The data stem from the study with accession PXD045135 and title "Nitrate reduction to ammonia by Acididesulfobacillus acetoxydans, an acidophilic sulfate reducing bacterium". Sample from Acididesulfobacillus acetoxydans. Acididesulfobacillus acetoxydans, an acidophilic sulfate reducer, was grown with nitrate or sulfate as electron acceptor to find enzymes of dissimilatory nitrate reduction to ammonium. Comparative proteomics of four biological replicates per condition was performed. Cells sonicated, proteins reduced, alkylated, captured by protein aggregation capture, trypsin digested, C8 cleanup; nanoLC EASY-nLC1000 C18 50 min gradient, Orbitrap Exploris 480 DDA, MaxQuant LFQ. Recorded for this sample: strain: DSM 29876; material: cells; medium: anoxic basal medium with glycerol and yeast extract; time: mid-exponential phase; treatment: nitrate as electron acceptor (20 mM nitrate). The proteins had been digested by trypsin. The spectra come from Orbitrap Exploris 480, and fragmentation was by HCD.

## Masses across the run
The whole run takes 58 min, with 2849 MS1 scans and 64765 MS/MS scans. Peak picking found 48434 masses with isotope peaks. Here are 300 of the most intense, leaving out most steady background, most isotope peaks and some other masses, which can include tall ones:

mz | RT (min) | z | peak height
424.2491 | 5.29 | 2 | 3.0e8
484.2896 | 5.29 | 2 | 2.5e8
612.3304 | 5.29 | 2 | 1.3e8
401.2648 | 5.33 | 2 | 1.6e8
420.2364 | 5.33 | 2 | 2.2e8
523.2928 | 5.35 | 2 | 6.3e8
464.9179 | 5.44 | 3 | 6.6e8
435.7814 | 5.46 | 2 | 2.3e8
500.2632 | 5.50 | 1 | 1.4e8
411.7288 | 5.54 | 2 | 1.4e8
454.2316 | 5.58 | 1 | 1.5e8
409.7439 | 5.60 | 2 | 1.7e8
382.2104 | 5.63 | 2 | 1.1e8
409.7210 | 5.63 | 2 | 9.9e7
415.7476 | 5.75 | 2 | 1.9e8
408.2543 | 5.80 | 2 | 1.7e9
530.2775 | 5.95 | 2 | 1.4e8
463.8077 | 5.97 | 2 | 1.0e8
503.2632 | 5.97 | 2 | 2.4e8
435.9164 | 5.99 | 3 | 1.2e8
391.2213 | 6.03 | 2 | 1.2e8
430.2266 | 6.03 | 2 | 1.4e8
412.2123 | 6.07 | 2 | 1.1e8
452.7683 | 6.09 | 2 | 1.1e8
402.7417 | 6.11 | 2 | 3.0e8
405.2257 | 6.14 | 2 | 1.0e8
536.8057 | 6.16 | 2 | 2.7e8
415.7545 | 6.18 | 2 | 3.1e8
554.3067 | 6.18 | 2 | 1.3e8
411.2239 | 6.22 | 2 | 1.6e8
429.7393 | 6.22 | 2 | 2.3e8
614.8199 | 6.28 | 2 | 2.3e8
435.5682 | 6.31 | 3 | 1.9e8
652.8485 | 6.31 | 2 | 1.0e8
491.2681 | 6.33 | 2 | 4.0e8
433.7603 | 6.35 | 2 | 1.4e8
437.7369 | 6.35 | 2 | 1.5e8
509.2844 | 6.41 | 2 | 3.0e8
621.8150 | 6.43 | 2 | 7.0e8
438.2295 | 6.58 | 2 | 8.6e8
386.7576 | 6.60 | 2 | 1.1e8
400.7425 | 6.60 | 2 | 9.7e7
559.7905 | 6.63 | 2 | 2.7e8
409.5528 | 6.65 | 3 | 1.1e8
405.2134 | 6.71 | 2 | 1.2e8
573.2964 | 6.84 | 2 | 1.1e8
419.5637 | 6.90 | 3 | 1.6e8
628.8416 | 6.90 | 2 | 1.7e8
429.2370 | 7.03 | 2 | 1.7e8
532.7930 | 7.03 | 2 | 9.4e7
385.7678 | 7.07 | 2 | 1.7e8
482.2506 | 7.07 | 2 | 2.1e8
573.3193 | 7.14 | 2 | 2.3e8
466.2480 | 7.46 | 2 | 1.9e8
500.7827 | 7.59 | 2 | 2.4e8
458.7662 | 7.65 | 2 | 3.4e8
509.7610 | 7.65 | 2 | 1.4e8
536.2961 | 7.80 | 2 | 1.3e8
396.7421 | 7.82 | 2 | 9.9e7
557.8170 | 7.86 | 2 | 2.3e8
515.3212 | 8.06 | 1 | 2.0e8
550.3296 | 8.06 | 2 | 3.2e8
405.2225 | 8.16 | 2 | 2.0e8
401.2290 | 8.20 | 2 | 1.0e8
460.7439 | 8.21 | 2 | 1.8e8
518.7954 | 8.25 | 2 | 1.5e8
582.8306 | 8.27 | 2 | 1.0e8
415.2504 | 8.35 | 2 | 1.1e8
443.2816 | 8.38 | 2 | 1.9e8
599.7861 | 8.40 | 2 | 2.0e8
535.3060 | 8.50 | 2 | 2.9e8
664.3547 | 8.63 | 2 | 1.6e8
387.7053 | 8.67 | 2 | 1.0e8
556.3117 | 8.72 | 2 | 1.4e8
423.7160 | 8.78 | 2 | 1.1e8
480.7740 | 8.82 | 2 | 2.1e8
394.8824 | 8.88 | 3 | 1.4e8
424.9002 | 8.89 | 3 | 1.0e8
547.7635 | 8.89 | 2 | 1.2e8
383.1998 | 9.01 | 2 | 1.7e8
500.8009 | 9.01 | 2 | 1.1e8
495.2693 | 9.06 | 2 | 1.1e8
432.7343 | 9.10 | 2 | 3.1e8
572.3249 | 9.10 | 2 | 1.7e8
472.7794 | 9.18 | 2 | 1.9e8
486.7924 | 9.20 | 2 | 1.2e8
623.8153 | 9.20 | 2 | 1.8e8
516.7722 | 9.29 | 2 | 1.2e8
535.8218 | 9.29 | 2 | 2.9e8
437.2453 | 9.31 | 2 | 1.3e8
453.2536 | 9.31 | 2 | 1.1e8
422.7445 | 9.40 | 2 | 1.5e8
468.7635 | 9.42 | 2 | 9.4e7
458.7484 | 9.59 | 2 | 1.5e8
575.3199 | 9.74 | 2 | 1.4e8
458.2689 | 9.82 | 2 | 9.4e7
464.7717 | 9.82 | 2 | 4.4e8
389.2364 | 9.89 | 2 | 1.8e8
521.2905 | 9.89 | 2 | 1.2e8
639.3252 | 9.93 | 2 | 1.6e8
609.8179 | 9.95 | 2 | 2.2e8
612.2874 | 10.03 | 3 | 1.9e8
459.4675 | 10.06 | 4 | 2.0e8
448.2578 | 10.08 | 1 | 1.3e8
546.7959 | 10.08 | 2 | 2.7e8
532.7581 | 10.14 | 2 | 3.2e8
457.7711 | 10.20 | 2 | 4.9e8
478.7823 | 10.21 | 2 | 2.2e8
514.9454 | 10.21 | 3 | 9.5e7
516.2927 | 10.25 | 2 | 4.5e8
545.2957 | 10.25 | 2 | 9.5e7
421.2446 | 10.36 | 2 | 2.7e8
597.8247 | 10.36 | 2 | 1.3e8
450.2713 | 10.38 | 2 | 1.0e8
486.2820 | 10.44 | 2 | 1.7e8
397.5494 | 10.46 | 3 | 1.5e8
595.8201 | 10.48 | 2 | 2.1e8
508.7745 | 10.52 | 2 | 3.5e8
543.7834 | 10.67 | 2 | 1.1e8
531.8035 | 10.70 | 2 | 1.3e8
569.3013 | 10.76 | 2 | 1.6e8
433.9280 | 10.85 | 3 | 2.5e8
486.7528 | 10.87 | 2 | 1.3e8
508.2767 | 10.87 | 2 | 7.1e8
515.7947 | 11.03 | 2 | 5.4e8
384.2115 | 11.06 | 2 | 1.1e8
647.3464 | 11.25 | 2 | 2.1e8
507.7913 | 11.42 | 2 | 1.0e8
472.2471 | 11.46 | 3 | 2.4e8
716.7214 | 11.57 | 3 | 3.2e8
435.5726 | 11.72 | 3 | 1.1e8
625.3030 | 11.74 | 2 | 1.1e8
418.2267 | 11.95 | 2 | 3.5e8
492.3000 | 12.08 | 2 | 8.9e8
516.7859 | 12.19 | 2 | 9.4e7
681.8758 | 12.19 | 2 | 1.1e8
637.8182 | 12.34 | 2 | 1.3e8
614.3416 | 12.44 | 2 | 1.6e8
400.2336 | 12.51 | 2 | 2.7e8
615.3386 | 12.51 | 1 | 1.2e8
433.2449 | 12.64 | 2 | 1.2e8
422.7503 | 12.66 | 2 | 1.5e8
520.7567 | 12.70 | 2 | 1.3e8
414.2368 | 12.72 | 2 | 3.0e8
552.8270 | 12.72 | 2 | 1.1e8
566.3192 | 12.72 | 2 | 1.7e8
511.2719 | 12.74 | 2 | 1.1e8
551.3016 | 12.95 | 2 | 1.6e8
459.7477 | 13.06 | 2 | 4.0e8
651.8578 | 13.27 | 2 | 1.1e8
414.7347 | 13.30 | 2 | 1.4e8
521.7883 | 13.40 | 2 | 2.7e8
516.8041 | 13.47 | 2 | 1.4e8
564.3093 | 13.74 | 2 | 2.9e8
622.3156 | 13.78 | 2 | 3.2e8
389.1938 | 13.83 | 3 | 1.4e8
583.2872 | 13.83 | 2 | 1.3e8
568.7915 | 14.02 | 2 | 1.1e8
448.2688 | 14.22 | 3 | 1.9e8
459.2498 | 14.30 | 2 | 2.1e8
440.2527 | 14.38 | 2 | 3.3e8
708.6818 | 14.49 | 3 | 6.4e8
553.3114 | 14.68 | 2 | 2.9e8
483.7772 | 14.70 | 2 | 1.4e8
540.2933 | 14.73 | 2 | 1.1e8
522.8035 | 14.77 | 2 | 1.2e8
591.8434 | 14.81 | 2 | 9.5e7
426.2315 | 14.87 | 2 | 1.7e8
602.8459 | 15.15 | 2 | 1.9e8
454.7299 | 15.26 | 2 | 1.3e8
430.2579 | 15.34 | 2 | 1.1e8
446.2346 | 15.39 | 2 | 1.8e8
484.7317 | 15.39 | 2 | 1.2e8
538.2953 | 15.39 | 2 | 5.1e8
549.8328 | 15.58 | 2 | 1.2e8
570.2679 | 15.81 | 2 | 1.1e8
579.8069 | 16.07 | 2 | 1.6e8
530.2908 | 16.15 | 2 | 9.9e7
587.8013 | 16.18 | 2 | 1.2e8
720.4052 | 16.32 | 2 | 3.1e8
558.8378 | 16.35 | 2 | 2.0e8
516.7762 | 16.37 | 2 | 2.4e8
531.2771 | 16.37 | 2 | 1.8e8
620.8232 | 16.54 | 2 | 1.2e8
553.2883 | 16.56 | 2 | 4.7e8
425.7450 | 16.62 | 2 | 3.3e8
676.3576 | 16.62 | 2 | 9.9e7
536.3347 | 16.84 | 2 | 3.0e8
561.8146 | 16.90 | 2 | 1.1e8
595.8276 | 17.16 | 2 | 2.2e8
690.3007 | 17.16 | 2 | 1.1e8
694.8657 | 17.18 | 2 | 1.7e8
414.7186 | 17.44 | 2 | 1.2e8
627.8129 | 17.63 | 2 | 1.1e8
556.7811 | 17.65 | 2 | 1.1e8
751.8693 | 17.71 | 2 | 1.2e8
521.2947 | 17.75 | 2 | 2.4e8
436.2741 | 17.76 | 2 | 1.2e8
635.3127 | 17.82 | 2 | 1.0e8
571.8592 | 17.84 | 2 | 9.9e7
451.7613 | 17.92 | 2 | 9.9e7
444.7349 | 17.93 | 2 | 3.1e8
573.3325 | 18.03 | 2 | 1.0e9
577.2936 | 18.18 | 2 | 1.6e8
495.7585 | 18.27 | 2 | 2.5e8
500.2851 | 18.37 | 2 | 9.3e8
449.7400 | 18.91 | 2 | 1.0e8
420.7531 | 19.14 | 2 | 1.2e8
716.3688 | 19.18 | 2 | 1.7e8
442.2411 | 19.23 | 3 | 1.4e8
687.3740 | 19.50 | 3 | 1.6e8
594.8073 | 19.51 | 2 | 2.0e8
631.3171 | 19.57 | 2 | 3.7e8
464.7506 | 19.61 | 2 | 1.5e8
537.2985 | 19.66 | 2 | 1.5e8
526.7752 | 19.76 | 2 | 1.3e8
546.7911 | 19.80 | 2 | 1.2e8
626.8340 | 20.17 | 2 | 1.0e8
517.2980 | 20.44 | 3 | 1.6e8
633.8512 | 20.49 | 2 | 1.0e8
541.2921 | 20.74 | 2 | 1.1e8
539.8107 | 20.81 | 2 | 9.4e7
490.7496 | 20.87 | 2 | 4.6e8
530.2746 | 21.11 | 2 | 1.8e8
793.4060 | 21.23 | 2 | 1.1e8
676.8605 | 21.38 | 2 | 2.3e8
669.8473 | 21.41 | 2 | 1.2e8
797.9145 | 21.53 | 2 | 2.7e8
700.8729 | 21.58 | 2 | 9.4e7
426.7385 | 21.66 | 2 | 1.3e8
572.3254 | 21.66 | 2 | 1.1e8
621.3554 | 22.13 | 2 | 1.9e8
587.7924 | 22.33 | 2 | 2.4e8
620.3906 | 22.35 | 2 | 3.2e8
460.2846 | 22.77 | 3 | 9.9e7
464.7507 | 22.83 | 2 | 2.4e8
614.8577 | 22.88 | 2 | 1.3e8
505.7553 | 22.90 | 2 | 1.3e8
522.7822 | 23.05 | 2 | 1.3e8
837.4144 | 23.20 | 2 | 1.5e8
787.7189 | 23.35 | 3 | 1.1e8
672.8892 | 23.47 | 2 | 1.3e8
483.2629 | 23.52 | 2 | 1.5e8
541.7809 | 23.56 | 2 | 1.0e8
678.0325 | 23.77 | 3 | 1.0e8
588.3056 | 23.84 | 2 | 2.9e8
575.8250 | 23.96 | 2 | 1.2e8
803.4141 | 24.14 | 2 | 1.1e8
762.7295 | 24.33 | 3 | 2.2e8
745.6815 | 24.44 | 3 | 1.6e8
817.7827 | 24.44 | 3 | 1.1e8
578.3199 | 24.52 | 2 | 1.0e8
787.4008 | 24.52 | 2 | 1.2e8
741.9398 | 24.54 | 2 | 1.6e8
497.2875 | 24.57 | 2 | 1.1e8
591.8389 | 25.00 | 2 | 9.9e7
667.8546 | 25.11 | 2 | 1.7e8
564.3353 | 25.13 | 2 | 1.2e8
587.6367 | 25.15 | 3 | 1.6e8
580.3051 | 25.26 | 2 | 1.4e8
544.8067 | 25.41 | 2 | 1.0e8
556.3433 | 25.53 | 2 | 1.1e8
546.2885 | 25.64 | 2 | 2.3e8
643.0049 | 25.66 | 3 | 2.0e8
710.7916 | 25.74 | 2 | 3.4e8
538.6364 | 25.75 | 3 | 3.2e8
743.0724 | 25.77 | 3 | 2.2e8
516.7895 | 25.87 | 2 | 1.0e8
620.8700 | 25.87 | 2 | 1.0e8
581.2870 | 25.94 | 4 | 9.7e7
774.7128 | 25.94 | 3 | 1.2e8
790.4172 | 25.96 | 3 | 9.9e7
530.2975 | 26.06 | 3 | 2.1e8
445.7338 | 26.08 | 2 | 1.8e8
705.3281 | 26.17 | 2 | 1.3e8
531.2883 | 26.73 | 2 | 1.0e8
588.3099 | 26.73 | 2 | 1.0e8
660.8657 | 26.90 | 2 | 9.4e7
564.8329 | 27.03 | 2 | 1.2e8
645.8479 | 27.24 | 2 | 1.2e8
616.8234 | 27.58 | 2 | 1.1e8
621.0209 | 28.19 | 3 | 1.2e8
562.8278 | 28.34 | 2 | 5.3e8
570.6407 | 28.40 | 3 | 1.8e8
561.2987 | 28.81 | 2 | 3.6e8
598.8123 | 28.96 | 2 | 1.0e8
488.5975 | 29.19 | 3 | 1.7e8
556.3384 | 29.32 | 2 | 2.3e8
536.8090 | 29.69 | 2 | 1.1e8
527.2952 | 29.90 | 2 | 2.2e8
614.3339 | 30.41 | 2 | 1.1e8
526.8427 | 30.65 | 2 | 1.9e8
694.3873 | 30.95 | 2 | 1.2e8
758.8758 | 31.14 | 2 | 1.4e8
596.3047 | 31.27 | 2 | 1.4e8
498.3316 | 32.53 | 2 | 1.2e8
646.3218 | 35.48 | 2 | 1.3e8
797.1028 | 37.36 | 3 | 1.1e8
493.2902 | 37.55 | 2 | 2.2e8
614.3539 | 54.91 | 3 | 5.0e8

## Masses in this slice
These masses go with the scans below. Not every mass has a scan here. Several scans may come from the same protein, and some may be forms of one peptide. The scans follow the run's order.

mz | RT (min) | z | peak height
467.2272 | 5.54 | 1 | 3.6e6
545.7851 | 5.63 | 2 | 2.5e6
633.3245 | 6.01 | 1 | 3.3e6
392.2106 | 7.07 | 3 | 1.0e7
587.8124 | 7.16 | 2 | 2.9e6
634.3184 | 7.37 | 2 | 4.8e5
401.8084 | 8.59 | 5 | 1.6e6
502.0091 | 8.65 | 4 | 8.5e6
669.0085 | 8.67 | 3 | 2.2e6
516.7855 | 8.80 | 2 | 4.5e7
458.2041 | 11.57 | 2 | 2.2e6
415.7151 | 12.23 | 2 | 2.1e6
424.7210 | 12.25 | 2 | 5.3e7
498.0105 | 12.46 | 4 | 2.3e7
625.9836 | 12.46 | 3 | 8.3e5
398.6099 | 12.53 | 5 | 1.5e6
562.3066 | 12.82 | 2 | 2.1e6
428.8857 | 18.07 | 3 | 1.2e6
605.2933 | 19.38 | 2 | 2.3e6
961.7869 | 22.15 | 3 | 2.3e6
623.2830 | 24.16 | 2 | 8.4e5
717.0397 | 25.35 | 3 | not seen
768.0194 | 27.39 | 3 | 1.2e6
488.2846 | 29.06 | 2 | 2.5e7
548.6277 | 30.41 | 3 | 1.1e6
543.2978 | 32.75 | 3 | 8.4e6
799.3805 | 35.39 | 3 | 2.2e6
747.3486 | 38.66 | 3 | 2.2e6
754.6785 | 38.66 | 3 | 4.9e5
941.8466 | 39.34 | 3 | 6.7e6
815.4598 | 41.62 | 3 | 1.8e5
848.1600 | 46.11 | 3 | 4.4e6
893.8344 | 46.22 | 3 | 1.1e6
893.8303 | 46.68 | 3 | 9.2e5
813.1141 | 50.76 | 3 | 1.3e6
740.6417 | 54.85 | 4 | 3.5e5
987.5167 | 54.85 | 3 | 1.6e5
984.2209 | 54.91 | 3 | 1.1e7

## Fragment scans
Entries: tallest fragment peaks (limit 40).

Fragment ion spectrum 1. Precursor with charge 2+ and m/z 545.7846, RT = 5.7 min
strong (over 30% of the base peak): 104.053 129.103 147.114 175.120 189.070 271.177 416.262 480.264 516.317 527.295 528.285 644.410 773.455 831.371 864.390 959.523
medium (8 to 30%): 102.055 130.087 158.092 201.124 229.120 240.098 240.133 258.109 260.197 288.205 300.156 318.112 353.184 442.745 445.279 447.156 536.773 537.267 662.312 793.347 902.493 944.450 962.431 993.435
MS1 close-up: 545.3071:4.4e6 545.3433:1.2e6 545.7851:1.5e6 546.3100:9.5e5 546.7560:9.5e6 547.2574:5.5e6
Explained peaks: 480.264 = y9(2+), 104.053 = immonium M, 959.523 = y9, 516.317 = y5, 129.103 = y1-18, 773.455 = y7, 147.114 = y1, 644.410 = y6, 189.070 = b2, 831.371 = b8, 318.112 = b3, 445.279 = y4, 130.087 = y1-17, 536.773 = precursor-18(2+), 447.156 = b4, 902.493 = y8, 102.055 = immonium E, 260.197 = y2, 537.267 = precursor-17(2+), 442.745 = y8-18(2+), 944.450 = b9
Candidates:
* MGEEKAGQIK, secure
Probable second peptide in the scan: VEAMNQSGEK, 2+, precursor 546.76. Ions: 229.120 = b2, 300.156 = b3, 662.312 = y6, 864.390 = y8, 993.435 = y9

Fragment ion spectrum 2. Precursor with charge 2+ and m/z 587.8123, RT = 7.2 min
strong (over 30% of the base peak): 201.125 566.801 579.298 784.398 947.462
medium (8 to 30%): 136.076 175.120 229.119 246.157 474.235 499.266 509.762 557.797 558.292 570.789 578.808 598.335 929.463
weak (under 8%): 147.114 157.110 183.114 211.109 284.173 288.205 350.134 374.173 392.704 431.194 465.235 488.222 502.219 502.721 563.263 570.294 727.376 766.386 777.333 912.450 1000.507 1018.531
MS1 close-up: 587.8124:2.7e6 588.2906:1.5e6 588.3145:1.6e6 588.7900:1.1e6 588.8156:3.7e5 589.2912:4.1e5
Explained peaks: 579.298 = precursor-17(2+), 246.157 = y2, 509.762 = y9(2+), 578.808 = precursor-18(2+), 929.463 = b8, 175.120 = y1, 912.450 = b8-17, 1018.531 = y9, 157.110 = y1-18, 563.263 = y5, 1000.507 = b9, 465.235 = b8(2+), 488.222 = y4-18
Candidates:
* RGRIEGMEAR, probable
Probable second peptide in the scan: EVYGEVSQHK, 2+, precursor 588.29. Ions: 147.114 = y1, 229.119 = b2, 284.173 = y2, 499.266 = y4, 598.335 = y5, 727.376 = y6, 784.398 = y7, 947.462 = y8

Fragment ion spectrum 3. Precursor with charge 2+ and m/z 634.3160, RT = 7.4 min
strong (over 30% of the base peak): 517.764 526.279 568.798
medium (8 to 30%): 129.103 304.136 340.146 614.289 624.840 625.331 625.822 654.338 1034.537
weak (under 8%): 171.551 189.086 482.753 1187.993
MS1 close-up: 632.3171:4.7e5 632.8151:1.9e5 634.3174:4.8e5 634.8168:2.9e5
Explained peaks: 625.331 = y5
Candidates:
* [Gln->pyro-Glu]-QMTADIAHELR, uncertain

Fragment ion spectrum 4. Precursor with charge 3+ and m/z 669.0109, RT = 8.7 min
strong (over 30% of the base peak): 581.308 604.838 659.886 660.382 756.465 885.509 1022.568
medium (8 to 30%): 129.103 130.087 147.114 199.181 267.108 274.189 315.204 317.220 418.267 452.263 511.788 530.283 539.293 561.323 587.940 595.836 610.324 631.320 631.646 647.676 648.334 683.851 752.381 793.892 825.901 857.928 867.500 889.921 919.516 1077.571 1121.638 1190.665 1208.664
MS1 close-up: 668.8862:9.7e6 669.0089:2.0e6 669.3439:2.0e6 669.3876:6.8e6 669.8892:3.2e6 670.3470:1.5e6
Explained peaks: 647.676 = precursor-64(3+), 857.928 = y14-64(2+), 752.381 = y12(2+), 648.334 = y10(2+), 825.901 = y13(2+), 631.320 = y15(3+), 889.921 = y14(2+), 199.181 = a2, 274.189 = y2, 683.851 = y11(2+)
Candidates:
* ILQM[Oxidation]HANHREDIQEVR, probable
Probable second peptide in the scan: KSVHEPLQTGLK, 2+, precursor 668.89. Ions: 147.114 = y1, 315.204 = b3, 317.220 = y3, 418.267 = y4, 452.263 = b4, 581.308 = b5, 756.465 = y7, 885.509 = y8, 1022.568 = y9, 1077.571 = b10, 1121.638 = y10, 1190.665 = b11

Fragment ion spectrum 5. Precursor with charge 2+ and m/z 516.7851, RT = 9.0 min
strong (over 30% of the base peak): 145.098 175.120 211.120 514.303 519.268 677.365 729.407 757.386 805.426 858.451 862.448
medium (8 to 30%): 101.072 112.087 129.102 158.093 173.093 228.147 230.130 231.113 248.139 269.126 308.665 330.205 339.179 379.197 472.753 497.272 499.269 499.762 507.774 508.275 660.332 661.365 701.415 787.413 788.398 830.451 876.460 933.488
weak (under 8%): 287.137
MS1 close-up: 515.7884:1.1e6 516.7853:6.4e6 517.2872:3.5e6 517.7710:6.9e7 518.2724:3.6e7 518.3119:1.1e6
Explained peaks: 175.120 = y1, 858.451 = b7, 805.426 = y6, 514.303 = y4, 729.407 = b6, 677.365 = y5, 211.120 = b2-17, 519.268 = b4, 830.451 = a7, 472.753 = y7-17(2+), 508.275 = precursor-17(2+), 228.147 = b2, 507.774 = precursor-18(2+), 660.332 = y5-17, 788.398 = y6-17, 701.415 = a6, 308.665 = b5(2+), 101.072 = immonium Q, 497.272 = y4-17, 787.413 = y6-18, 158.093 = y1-17, 112.087 = immonium R-17, 287.137 = y2-17
Candidates:
* ARQYPLER, secure

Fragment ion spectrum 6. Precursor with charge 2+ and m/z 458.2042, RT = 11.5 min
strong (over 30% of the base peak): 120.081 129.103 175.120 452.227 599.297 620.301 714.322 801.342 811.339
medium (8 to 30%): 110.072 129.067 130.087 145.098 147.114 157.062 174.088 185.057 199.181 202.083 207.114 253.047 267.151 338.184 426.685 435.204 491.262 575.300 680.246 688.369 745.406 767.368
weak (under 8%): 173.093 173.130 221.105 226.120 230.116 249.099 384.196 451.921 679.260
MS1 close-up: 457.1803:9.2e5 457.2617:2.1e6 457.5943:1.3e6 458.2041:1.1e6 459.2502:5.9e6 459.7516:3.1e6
Explained peaks: 120.081 = immonium F, 599.297 = y4, 714.322 = y5, 452.227 = y3, 175.120 = y1, 174.088 = a2, 338.184 = y2, 202.083 = b2, 435.204 = y3-17, 185.057 = b2-17
Candidates:
* NSDFNYR, secure

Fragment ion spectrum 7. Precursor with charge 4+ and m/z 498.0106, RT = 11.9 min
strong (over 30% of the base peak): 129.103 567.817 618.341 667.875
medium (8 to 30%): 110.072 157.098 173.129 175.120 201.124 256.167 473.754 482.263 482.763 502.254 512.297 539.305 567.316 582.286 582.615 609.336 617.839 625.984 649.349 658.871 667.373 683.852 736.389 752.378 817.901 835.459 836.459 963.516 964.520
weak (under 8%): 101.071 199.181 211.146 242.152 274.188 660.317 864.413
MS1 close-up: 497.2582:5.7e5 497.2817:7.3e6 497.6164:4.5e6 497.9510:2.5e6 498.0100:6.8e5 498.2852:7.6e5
Relative to scan 4, this peptide measures about 16.00 Da lighter. Recurring here: scan 4's y2, y11(2+) and y12(2+). Moved by the same mass, divided by the ion's charge: scan 4's y13(2+) to 817.901, y15(3+) to 625.984.
Explained peaks: 625.984 = y15(3+), 752.378 = y12(2+), 175.120 = y1, 817.901 = y13(2+), 683.852 = y11(2+), 110.072 = immonium H, 101.071 = immonium Q, 274.188 = y2, 199.181 = a2
Candidates:
* ILQMHANHREDIQEVR, probable
Probable second peptide in the scan: GVVTGIQVSHSHIR, 3+, precursor 497.28. Ions: 157.098 = b2, 256.167 = b3, 512.297 = y4, 736.389 = y6, 835.459 = y7, 963.516 = y8

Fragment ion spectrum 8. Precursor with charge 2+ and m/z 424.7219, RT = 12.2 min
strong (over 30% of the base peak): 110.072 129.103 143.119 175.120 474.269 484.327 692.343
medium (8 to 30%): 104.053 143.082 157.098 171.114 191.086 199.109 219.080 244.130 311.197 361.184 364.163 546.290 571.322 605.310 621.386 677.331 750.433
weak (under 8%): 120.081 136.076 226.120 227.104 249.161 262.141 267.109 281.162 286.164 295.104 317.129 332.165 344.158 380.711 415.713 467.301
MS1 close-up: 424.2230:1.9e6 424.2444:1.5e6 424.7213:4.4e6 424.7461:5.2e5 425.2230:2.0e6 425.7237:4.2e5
Explained peaks: 692.343 = y6, 129.103 = a2, 474.269 = y4, 175.120 = y1, 361.184 = y3, 157.098 = b2, 605.310 = y5, 104.053 = immonium M, 191.086 = internal SM-28, 244.130 = b3, 219.080 = internal SM, 226.120 = b3-18, 344.158 = y3-17, 415.713 = precursor-18(2+), 332.165 = internal SMI
Candidates:
* GVSMIADR, secure

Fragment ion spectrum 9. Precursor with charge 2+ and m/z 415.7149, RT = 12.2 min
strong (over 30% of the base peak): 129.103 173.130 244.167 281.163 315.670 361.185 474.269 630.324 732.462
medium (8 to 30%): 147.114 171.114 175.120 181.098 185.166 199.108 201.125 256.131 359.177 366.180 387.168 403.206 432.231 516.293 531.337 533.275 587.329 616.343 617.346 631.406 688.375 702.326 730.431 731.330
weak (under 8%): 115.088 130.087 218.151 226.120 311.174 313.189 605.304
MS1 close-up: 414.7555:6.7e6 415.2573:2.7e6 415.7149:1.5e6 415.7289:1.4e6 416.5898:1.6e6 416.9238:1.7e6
Compared with scan 8, this peptide measures about 18.01 Da lighter. The peaks in common include that scan's y1, y3 and y4. Moved by the same mass: that scan's b3 to 226.120.
Explained peaks: 474.269 = y4, 129.103 = a2, 361.185 = y3, 175.120 = y1, 226.120 = b3
Candidates:
* GVS[Dehydrated]MIADR, probable

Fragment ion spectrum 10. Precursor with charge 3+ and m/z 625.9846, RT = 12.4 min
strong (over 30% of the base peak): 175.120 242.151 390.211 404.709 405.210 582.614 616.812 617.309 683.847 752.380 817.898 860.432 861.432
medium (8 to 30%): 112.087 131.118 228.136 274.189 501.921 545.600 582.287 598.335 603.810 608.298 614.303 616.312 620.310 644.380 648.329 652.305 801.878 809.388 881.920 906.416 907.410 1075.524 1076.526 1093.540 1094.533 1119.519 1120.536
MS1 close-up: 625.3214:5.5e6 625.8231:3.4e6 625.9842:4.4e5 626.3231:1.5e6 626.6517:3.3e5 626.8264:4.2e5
Compared with scan 7, this peptide measures about 113.08 Da lighter. The two peak together, so the shorter may have broken off the longer in the ion source. The peaks in common include that scan's y1, y2, y11(2+), y12(2+) and y13(2+).
Explained peaks: 817.898 = y13(2+), 752.380 = y12(2+), 175.120 = y1, 683.847 = y11(2+), 242.151 = b2, 545.600 = y13(3+), 274.189 = y2, 501.921 = y12(3+), 801.878 = b13(2+), 648.329 = y10(2+), 620.310 = precursor-17(3+), 809.388 = y13-17(2+), 644.380 = y5, 881.920 = y14(2+), 112.087 = immonium R-17
Candidates:
* LQMHANHREDIQEVR, secure

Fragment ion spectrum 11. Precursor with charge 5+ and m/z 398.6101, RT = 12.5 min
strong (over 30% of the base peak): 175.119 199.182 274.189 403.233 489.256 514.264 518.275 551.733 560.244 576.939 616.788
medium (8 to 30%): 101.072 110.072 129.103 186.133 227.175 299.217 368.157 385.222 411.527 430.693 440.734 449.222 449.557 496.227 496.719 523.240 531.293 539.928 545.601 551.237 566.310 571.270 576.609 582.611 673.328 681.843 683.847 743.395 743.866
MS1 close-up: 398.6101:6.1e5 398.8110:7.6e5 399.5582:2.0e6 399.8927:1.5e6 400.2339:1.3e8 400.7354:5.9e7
Same neutral mass as scan 7, in a different charge state. The peaks in common include scan 7's y1, y2 and y11(2+).
Explained peaks: 403.233 = y3, 514.264 = y4-17, 274.189 = y2, 175.119 = y1, 199.182 = a2, 673.328 = b11(2+), 101.072 = immonium Q, 449.557 = b11(3+) 13C, 110.072 = immonium H, 449.222 = b11(3+), 683.847 = y11(2+), 531.293 = y4, 385.222 = y3-18, 743.866 = y12-17(2+), 227.175 = b2, 545.601 = y13(3+)
Candidates:
* ILQMHANHREDIQEVR, secure

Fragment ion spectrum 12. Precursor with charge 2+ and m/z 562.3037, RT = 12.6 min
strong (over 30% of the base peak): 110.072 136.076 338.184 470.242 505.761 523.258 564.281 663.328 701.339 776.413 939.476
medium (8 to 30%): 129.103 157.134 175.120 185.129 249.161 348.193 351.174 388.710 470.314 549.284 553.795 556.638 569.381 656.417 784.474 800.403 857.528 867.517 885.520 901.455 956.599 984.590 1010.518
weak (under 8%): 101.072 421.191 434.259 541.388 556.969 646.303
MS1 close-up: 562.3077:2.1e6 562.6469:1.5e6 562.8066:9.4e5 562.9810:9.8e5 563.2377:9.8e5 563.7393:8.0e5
Explained peaks: 663.328 = y5, 939.476 = y7, 505.761 = y8(2+), 136.076 = immonium Y, 776.413 = y6, 470.242 = y7(2+), 175.120 = y1, 1010.518 = y8, 185.129 = b2, 157.134 = a2, 348.193 = b3, 388.710 = y6(2+), 549.284 = y4, 553.795 = precursor-17(2+), 421.191 = y3, 646.303 = y5-17
Candidates:
* IAYINKMDR, secure
Probable second peptide in the scan: RTVLVSQTVHPEYR, 3+, precursor 562.31. Ions: 338.184 = y2, 470.314 = b4, 564.281 = y4, 569.381 = b5, 656.417 = b6, 701.339 = y5, 784.474 = b7, 885.520 = b8, 901.455 = y7, 984.590 = b9

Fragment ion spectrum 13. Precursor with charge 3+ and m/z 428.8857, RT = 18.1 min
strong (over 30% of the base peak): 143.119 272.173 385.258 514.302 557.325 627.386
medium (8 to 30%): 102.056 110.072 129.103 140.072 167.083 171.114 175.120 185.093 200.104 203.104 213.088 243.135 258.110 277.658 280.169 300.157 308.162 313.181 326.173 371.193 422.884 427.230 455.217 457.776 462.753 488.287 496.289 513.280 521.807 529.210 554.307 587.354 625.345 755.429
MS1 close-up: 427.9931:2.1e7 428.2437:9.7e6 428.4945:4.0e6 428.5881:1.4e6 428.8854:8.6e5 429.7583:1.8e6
Explained peaks: 175.120 = y1, 625.345 = y5, 554.307 = y4, 102.056 = immonium E, 422.884 = precursor-18(3+), 513.280 = y9(2+), 277.658 = y4(2+), 427.230 = y7(2+), 110.072 = immonium H, 529.210 = b5-18, 462.753 = y8(2+), 313.181 = y5(2+)
Candidates:
* QMTADIAHELR, secure

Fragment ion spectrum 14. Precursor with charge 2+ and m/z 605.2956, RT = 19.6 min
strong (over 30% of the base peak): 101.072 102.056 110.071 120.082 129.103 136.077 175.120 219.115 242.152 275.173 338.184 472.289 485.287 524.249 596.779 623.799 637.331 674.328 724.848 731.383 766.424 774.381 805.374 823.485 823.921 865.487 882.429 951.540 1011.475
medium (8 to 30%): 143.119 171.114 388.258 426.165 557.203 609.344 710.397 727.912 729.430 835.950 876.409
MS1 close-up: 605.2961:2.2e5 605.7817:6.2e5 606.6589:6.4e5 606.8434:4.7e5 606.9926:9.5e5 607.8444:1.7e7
Explained peaks: 120.082 = immonium F, 596.779 = precursor-17(2+), 175.120 = y1, 805.374 = y7, 102.056 = immonium E, 876.409 = y8
Candidates:
* VSFATDDEIGR, probable
Probable second peptide in the scan: RLPGVENVQLTHPSIR, 3+, precursor 606.01. Ions: 472.289 = y4, 609.344 = y5, 710.397 = y6, 766.424 = b7, 865.487 = b8, 951.540 = y8

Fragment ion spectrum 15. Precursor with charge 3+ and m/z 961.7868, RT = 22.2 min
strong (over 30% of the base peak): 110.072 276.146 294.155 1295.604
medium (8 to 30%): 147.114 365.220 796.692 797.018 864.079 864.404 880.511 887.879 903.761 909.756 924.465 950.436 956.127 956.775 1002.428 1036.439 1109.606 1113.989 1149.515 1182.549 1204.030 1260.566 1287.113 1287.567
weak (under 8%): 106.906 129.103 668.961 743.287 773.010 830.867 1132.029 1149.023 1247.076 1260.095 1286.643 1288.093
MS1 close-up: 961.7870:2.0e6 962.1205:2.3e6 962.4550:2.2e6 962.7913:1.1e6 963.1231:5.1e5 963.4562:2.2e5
Explained peaks: 1295.604 = b24(2+), 294.155 = b3, 110.072 = immonium H, 276.146 = b3-18, 909.756 = y24(3+), 924.465 = y16(2+), 1002.428 = b18(2+), 365.220 = y3, 1036.439 = b10, 1182.549 = y21(2+), 1109.606 = y10, 887.879 = b16(2+), 147.114 = y1, 129.103 = a2, 1247.076 = y22(2+), 1132.029 = y20(2+)
Candidates:
* GVHPETGENDQRHSDDTQPFSALAFK, probable

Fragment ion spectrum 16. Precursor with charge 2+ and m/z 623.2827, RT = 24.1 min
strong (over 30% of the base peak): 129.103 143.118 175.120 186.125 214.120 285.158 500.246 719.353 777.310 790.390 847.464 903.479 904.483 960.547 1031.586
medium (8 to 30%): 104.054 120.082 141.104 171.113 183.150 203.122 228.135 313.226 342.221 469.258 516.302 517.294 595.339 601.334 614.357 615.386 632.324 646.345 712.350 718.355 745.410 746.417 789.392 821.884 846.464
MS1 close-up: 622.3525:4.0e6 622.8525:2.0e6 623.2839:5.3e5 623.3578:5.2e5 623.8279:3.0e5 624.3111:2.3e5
Explained peaks: 175.120 = y1, 777.310 = b7, 500.246 = y8(2+), 469.258 = y3, 104.054 = immonium M, 712.350 = y6, 120.082 = immonium F
Candidates:
* MDRMGADFFR, probable
Probable second peptide in the scan: NVAITVEQLEK, 2+, precursor 622.35. Ions: 214.120 = b2, 285.158 = b3, 646.345 = y5, 745.410 = y6, 846.464 = y7

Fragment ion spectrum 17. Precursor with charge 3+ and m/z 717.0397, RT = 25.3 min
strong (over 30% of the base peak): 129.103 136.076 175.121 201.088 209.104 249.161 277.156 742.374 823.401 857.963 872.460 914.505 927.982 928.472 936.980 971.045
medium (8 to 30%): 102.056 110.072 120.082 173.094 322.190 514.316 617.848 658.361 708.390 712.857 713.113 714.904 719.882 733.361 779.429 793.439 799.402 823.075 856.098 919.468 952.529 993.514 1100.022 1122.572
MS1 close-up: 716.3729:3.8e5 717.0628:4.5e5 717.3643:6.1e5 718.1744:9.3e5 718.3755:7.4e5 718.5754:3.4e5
Explained peaks: 936.980 = y16(2+), 249.161 = a2, 136.076 = immonium Y, 872.460 = y15(2+), 175.121 = y1, 928.472 = y16-17(2+), 277.156 = b2, 927.982 = y16-18(2+), 714.904 = y12(2+), 779.429 = y13(2+), 658.361 = y11(2+), 102.056 = immonium E, 993.514 = y17(2+)
Candidates:
* YLEGEELTEEEIRGGIRR, probable

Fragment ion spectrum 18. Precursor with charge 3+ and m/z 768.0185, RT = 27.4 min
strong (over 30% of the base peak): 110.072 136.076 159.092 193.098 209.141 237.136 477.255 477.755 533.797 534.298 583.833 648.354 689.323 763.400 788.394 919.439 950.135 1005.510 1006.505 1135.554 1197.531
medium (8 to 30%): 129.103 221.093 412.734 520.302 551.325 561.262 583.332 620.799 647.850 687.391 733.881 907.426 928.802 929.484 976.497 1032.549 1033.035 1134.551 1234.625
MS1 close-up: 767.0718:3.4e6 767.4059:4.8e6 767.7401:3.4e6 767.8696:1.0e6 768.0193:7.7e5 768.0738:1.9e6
Explained peaks: 110.072 = immonium H, 788.394 = y6, 689.323 = y5, 159.092 = immonium W, 1197.531 = b12, 919.439 = y7, 561.262 = y4
Candidates:
* IGEVHDGAATMDWMVQEQER, probable
Probable second peptide in the scan: HVLHTVHELVEGNAPDYQIK, 3+, precursor 767.07. Ions: 237.136 = b2, 551.325 = y4, 763.400 = y6, 1005.510 = y9, 1134.551 = y10

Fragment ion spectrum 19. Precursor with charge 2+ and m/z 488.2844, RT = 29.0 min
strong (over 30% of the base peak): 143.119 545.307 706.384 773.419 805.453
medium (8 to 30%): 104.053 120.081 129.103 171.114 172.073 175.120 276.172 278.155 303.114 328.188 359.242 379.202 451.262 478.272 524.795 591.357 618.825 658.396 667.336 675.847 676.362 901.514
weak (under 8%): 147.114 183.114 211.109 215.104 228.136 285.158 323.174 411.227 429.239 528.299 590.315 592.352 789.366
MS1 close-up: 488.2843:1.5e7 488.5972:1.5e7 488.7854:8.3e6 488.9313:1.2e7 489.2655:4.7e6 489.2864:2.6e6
Explained peaks: 143.119 = a2, 805.453 = y7, 706.384 = y6, 129.103 = y1-18, 171.114 = b2, 901.514 = y8-17, 379.202 = y3, 591.357 = y5, 451.262 = y8-17(2+), 328.188 = internal IVD, 478.272 = y4, 278.155 = y2, 104.053 = immonium M, 147.114 = y1, 429.239 = internal DLVT, 215.104 = internal VD
Candidates:
* GIVDLVTMK, secure
Probable second peptide in the scan: INGMFKDIGEALR, 3+, precursor 488.60. Ions: 175.120 = y1, 228.136 = b2, 285.158 = b3, 359.242 = y3, 545.307 = y5, 658.396 = y6, 773.419 = y7

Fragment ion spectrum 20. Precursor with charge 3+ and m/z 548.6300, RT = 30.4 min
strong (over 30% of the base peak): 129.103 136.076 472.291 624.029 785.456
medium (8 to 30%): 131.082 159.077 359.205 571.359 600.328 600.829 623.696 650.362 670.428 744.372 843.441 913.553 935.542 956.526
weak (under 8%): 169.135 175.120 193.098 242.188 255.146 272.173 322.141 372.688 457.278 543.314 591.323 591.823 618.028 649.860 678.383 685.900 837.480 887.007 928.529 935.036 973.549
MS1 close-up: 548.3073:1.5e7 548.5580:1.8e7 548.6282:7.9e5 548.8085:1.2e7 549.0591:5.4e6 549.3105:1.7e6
Explained peaks: 136.076 = immonium Y, 175.120 = y1
Candidates:
* IM[Oxidation]ADPYVGKLAFFR, uncertain
* MTLEVRVSNDPARR, outside chance
Different peptides fit this precursor.
Probable second peptide in the scan: TGYPVFRDEVLKDVVLSPR, 4+, precursor 548.31. Ions: 159.077 = b2, 272.173 = y2, 322.141 = b3, 359.205 = y3, 472.291 = y4, 571.359 = y5, 670.428 = y6, 785.456 = y7, 913.553 = y8

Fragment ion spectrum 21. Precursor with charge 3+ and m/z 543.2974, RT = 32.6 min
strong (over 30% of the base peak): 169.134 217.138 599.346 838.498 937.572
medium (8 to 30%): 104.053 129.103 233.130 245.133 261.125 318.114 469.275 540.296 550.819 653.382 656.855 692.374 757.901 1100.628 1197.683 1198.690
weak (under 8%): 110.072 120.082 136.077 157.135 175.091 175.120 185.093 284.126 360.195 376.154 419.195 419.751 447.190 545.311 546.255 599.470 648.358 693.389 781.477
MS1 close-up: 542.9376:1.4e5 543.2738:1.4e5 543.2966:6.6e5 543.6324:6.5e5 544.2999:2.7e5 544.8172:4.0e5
Explained peaks: 599.346 = y10(2+), 838.498 = y7, 217.138 = a2, 937.572 = y8, 261.125 = internal PY, 692.374 = y12(2+), 653.382 = y5, 757.901 = y13(2+), 233.130 = internal PY-28, 540.296 = y4, 245.133 = b2, 656.855 = y11(2+), 1198.690 = y10 13C, 104.053 = immonium M, 1100.628 = y9, 1197.683 = y10, 550.819 = y9(2+), 318.114 = internal MAD, 360.195 = internal PYV, 781.477 = y6, 376.154 = internal DPY, 284.126 = internal ADP, 136.077 = immonium Y, 175.120 = y1, 447.190 = internal ADPY, 120.082 = immonium F, 419.751 = y7(2+), 545.311 = internal PYVGK
Candidates:
* IMADPYVGKLAFFR, secure

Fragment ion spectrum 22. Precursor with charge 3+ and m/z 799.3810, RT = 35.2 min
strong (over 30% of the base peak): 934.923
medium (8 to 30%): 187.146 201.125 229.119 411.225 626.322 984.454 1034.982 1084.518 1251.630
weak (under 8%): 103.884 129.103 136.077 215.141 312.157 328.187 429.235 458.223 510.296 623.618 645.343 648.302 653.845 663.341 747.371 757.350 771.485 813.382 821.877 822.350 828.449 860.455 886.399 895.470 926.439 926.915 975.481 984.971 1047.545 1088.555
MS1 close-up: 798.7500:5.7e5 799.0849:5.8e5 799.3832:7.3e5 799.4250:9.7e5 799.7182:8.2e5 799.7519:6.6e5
Explained peaks: 934.923 = y16(2+), 229.119 = b2, 1034.982 = y18(2+), 411.225 = b4-18, 1084.518 = y19(2+), 201.125 = a2, 984.454 = y17(2+), 429.235 = b4, 663.341 = y5, 328.187 = b3, 510.296 = b5-18, 757.350 = y13(2+), 821.877 = y14(2+), 886.399 = y15(2+), 1047.545 = y9, 136.077 = immonium Y
Candidates:
* VEVTVPEEYMGDVIGDMNSRR, probable
Probable second peptide in the scan: YISDRFLPDKAIDLVDEAASR, 3+, precursor 798.75. Ions: 648.302 = y6, 747.371 = y7, 860.455 = y8, 895.470 = b7, 975.481 = y9

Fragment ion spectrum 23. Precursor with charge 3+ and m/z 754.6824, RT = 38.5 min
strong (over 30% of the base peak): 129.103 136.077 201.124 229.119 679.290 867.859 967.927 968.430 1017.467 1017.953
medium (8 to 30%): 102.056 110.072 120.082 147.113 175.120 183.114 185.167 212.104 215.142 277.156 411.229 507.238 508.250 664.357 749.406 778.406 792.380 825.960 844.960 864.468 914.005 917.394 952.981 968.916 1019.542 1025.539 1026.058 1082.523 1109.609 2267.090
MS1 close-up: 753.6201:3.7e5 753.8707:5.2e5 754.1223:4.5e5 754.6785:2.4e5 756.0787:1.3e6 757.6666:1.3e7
Explained peaks: 867.859 = y15(2+), 201.124 = a2, 229.119 = b2, 968.430 = y17(2+) 13C, 679.290 = y6, 967.927 = y17(2+), 1017.467 = y18(2+), 136.077 = immonium Y, 792.380 = y7, 507.238 = y4, 411.229 = b4-18, 917.394 = y16(2+), 175.120 = y1, 102.056 = immonium E
Candidates:
* VEVTVPEEYMGDVIGDMNSR and a sodium ion in place of a proton (+21.982 Da), position not fixed by the fragments, uncertain

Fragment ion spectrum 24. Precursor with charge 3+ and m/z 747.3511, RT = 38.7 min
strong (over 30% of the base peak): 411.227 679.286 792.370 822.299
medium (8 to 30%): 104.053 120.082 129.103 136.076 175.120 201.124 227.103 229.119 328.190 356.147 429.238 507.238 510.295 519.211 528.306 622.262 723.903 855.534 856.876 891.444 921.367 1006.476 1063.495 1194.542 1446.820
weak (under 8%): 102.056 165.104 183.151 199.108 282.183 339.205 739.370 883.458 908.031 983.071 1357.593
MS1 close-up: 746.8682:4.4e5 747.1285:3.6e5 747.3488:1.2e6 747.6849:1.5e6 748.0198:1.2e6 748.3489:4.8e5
Against scan 22, this peptide measures about 156.09 Da lighter. Shared peaks include that scan's b2, b3 and b4. Moved by the same mass, divided by the ion's charge: scan 22's y5 to 507.238 (y4 here), y9 to 891.444 (y8 here), y16(2+) to 856.876 (y15(2+) here).
Explained peaks: 679.286 = y6, 792.370 = y7, 411.227 = b4-18, 229.119 = b2, 1063.495 = y10, 510.295 = b5-18, 507.238 = y4, 136.076 = immonium Y, 429.238 = b4, 519.211 = internal PEEY, 356.147 = internal PEE, 622.262 = y5, 201.124 = a2, 891.444 = y8, 328.190 = b3, 1194.542 = y11, 104.053 = immonium M, 227.103 = internal PE, 1006.476 = y9, 528.306 = b5, 856.876 = y15(2+), 175.120 = y1, 102.056 = immonium E, 883.458 = b8, 199.108 = internal PE-28, 1357.593 = y12
Candidates:
* VEVTVPEEYMGDVIGDMNSR, secure

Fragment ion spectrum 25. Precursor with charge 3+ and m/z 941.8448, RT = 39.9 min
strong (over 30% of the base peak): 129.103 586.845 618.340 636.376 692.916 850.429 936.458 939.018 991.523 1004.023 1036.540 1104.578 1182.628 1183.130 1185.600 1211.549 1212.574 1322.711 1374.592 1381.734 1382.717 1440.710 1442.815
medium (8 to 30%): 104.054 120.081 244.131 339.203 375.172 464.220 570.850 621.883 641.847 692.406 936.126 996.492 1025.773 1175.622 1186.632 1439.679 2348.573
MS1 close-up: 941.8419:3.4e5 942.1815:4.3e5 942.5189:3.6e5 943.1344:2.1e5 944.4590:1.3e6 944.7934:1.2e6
Explained peaks: 991.523 = y9, 129.103 = a2, 1442.815 = y13, 1185.600 = b12, 1381.734 = b14, 1104.578 = y10, 120.081 = immonium F, 104.054 = immonium M, 339.203 = internal PIQ, 244.131 = b3, 641.847 = b13(2+), 375.172 = b4
Candidates:
* GVSMIADRLGANPVPIQLPIGVEDSFK, uncertain

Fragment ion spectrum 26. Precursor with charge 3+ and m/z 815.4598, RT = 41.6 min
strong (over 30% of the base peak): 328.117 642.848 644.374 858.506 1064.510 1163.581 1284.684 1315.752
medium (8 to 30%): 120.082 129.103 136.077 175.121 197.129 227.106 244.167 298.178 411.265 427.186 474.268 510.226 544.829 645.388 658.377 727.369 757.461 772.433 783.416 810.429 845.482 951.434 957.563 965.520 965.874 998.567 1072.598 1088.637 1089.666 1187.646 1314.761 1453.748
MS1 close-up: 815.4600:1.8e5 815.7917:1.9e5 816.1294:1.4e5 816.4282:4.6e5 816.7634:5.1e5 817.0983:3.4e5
Explained peaks: 298.178 = b3, 129.103 = y1-18, 120.082 = immonium F, 1314.761 = y12, 544.829 = y10(2+), 244.167 = y2, 965.520 = b9-18, 411.265 = b4, 1088.637 = y10, 1453.748 = b13
Candidates:
* SPIILEAMQFPEPVIHVAVEPK, probable
Probable second peptide in the scan: AKEYMEAGALVPDDVTIGIVAER, 3+, precursor 816.43. Ions: 175.121 = y1, 474.268 = y4, 644.374 = y6, 757.461 = y7, 858.506 = y8, 951.434 = b9, 1064.510 = b10, 1163.581 = b11, 1284.684 = y12

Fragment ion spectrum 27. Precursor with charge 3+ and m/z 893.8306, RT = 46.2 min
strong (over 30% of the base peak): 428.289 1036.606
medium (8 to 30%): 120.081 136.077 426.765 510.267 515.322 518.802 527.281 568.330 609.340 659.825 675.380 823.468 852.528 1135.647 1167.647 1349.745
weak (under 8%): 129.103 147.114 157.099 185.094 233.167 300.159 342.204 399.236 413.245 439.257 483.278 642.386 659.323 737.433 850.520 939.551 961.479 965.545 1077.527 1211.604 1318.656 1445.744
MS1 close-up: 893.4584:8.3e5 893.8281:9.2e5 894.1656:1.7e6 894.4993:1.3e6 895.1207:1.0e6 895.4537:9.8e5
Explained peaks: 1036.606 = y10, 428.289 = y4, 518.802 = b10(2+), 136.077 = immonium Y, 426.765 = y8(2+), 852.528 = y8, 675.380 = b13(2+), 510.267 = b5-17, 1135.647 = b11, 568.330 = b11(2+), 1167.647 = y11, 1349.745 = b13, 483.278 = b9(2+), 342.204 = internal LLD, 939.551 = y9, 439.257 = internal PLLD, 185.094 = internal PS, 850.520 = b8, 129.103 = y1-18, 642.386 = y6, 1445.744 = y13, 737.433 = b7, 399.236 = b4, 157.099 = internal GV, 965.545 = b9, 300.159 = internal LDA, 147.114 = y1
Candidates:
* NKGVQPLLDAVVDYMPSPLDVPAIK, secure

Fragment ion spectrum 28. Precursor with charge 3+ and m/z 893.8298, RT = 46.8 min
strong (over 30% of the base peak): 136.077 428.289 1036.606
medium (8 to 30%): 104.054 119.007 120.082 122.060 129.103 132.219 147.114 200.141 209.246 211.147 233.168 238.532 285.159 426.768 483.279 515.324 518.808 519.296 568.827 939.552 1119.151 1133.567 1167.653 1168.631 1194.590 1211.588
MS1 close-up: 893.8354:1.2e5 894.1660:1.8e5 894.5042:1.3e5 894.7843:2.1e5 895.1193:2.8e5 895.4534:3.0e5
Same precursor as scan 27. Recurring here: scan 27's b9(2+), y1, y4, y8(2+), y9, y10 and y11.
Explained peaks: 1036.606 = y10, 428.289 = y4, 136.077 = immonium Y, 426.768 = y8(2+), 518.808 = y10(2+), 129.103 = y1-18, 285.159 = internal GVQ, 104.054 = immonium M, 1167.653 = y11, 939.552 = y9, 211.147 = internal PL, 147.114 = y1, 483.279 = b9(2+)
Candidates:
* NKGVQPLLDAVVDYMPSPLDVPAIK, probable

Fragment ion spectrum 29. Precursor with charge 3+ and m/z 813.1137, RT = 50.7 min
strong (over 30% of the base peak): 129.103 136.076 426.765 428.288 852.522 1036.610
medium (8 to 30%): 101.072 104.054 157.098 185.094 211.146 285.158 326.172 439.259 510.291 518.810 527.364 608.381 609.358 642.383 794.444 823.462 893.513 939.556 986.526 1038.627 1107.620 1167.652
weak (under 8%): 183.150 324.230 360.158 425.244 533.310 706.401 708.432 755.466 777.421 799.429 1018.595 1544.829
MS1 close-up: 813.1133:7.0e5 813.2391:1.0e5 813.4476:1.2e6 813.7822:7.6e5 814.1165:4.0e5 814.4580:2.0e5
Relative to scan 28, the neutral mass is about 242.15 Da lighter. Shared peaks include scan 28's y4, y8(2+), y9, y10, y10(2+) and y11.
Explained peaks: 1036.610 = y10, 136.076 = immonium Y, 428.288 = y4, 852.522 = y8, 426.765 = y8(2+), 129.103 = a2, 101.072 = immonium Q, 157.098 = b2, 104.054 = immonium M, 285.158 = b3, 518.810 = y10(2+), 893.513 = b9, 439.259 = internal PLLD, 527.364 = y5, 1107.620 = b11, 510.291 = y10-17(2+), 642.383 = y6, 185.094 = internal PS, 939.556 = y9, 1167.652 = y11, 794.444 = b8, 326.172 = internal PLD, 608.381 = b6, 211.146 = internal PL, 777.421 = b8-17, 183.150 = internal PL-28, 755.466 = y7, 324.230 = internal PLL, 425.244 = internal PLDV, 1018.595 = y10-18
Candidates:
* GVQPLLDAVVDYMPSPLDVPAIK, secure

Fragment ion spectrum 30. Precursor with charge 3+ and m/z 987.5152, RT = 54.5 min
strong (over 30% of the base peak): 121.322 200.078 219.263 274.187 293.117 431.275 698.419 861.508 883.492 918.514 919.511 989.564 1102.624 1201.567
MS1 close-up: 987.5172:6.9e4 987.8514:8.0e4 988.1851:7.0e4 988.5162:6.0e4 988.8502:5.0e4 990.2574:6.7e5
Explained peaks: 919.511 = y8 13C, 918.514 = y8, 698.419 = y6, 1102.624 = y10, 293.117 = b2, 274.187 = y2
Candidates:
* EYIPAIGAGIEEAMQN[Deamidated]GILAGYPVLDVR, uncertain
* EYIPAIGAGIEEAMQNGILAGYPVLDVR via the M+1 peak, outside chance
Either deamidation, or the instrument picked a heavier isotope.

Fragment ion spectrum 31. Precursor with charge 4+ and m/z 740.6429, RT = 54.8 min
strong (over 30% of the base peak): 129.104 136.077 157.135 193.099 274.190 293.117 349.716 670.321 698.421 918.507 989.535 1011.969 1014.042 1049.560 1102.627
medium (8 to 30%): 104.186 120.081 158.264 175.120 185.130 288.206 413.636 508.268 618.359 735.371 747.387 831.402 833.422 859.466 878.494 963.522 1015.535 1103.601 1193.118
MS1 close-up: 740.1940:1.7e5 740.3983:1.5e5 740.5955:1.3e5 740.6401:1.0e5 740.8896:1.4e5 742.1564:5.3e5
Explained peaks: 698.421 = y6, 136.077 = immonium Y, 918.507 = y8, 293.117 = b2, 274.190 = y2, 349.716 = y6(2+), 157.135 = internal AI-28, 1102.627 = y10, 989.535 = y9, 185.130 = internal AI, 175.120 = y1
Candidates:
* EYIPAIGAGIEEAMQNGILAGYPVLDVR, probable

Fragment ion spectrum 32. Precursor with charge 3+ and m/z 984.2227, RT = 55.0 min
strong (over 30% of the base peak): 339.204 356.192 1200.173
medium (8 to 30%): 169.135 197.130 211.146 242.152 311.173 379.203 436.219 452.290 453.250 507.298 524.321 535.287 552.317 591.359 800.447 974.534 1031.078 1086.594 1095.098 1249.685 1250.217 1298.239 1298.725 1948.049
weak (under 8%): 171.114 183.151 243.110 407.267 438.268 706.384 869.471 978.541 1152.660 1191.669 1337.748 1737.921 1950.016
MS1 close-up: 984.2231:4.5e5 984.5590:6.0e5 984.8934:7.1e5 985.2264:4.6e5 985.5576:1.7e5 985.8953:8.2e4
Compared with scan 19, this peptide measures about 1975.09 Da heavier. The peaks in common include that scan's y3, y5 and y6.
Explained peaks: 1200.173 = y22(2+), 339.204 = internal PIQ, 356.192 = b4, 535.287 = b6-17, 552.317 = b6, 974.534 = y18(2+), 452.290 = internal PIQL, 436.219 = b5-17, 311.173 = internal NPV, 1095.098 = y20(2+), 1031.078 = y19(2+), 1948.049 = y18, 1298.239 = y24(2+), 242.152 = b3, 453.250 = b5, 1086.594 = y20-17(2+), 524.321 = a6, 197.130 = internal PV, 169.135 = internal PV-28, 379.203 = y3, 211.146 = internal PI, 591.359 = y5, 1337.748 = y12, 1737.921 = y16, 183.151 = internal PI-28, 243.110 = internal GAN, 706.384 = y6, 978.541 = precursor-17(3+), 869.471 = y16(2+), 171.114 = b2, 407.267 = internal PVPI, 1191.669 = y22-17(2+)
Candidates:
* LGANPVPIQLPIGVEDSFKGIVDLVTMK, probable

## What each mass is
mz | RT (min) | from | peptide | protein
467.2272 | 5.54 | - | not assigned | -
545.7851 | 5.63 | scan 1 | MGEEKAGQIK | AP endonuclease 2 (A0A8S0XZU9)
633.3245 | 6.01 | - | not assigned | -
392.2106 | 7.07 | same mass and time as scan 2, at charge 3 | RGRIEGMEAR | fusA
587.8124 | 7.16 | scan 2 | RGRIEGMEAR | fusA
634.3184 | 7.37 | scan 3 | [Gln->pyro-Glu]-QMTADIAHELR (uncertain) | histidine kinase (A0A8S0WX05), if the peptide is right
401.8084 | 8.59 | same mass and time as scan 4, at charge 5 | ILQM[Oxidation]HANHREDIQEVR | fusA
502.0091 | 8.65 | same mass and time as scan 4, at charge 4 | ILQM[Oxidation]HANHREDIQEVR | fusA
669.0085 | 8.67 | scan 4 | ILQM[Oxidation]HANHREDIQEVR | fusA
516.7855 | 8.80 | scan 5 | ARQYPLER | fusA
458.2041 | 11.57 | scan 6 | NSDFNYR | AP endonuclease 2 (A0A8S0XZU9)
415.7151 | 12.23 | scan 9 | GVS[Dehydrated]MIADR | fusA
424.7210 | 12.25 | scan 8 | GVSMIADR | fusA
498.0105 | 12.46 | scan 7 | ILQMHANHREDIQEVR | fusA
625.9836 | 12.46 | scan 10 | LQMHANHREDIQEVR | fusA
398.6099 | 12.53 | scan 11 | ILQMHANHREDIQEVR | fusA
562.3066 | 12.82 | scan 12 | IAYINKMDR | fusA
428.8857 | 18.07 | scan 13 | QMTADIAHELR | histidine kinase (A0A8S0WX05)
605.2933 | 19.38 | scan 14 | VSFATDDEIGR | histidine kinase (A0A8S0WX05)
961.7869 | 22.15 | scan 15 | GVHPETGENDQRHSDDTQPFSALAFK | fusA
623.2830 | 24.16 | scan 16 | MDRMGADFFR | fusA
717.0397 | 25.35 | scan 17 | YLEGEELTEEEIRGGIRR | fusA
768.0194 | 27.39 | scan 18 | IGEVHDGAATMDWMVQEQER | fusA
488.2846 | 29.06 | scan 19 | GIVDLVTMK | fusA
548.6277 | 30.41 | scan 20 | IM[Oxidation]ADPYVGKLAFFR (only a guess) | fusA, if the peptide is right
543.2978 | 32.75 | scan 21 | IMADPYVGKLAFFR | fusA
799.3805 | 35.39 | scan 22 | VEVTVPEEYMGDVIGDMNSRR | fusA
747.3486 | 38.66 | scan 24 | VEVTVPEEYMGDVIGDMNSR | fusA
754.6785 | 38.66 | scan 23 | VEVTVPEEYMGDVIGDMNSR and a sodium ion in place of a proton (+21.982 Da), position not fixed by the fragments (only a guess) | fusA, if the peptide is right
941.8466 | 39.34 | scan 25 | GVSMIADRLGANPVPIQLPIGVEDSFK (uncertain) | fusA, if the peptide is right
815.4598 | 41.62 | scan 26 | SPIILEAMQFPEPVIHVAVEPK | fusA
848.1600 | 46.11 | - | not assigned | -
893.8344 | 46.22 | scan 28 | NKGVQPLLDAVVDYMPSPLDVPAIK | fusA
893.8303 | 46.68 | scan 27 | NKGVQPLLDAVVDYMPSPLDVPAIK | fusA
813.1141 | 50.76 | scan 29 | GVQPLLDAVVDYMPSPLDVPAIK | fusA
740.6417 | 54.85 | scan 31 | EYIPAIGAGIEEAMQNGILAGYPVLDVR | fusA
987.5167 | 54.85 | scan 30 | EYIPAIGAGIEEAMQN[Deamidated]GILAGYPVLDVR (only a guess) | fusA, if the peptide is right
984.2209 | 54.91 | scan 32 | LGANPVPIQLPIGVEDSFKGIVDLVTMK | fusA

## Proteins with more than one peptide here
- Scans 1 and 6: 2 peptides of AP endonuclease 2 (DEACI_1748, A0A8S0XZU9). These scans cover residues 85-94 and 274-280 of its 324 residues.
- Scans 2, 4, 5, 7, 8, 9, 10, 11, 12, 15, 16, 17, 18, 19, 21, 22, 24, 26, 27, 28, 29, 31 and 32: 19 peptides of Elongation factor G (fusA, A0A8S0W1Y7). These scans cover residues 2-9, 40-59, 131-182, 229-246, 264-328, 354-369, 393-414, 535-562 and 606-635 of its 692 residues. Scans 20, 23, 25 and 30 may belong here too.
- Scans 13 and 14: 2 peptides of histidine kinase (DEACI_1294, A0A8S0WX05). These scans cover residues 210-220 and 241-251 of its 486 residues. Scan 3 may belong here too.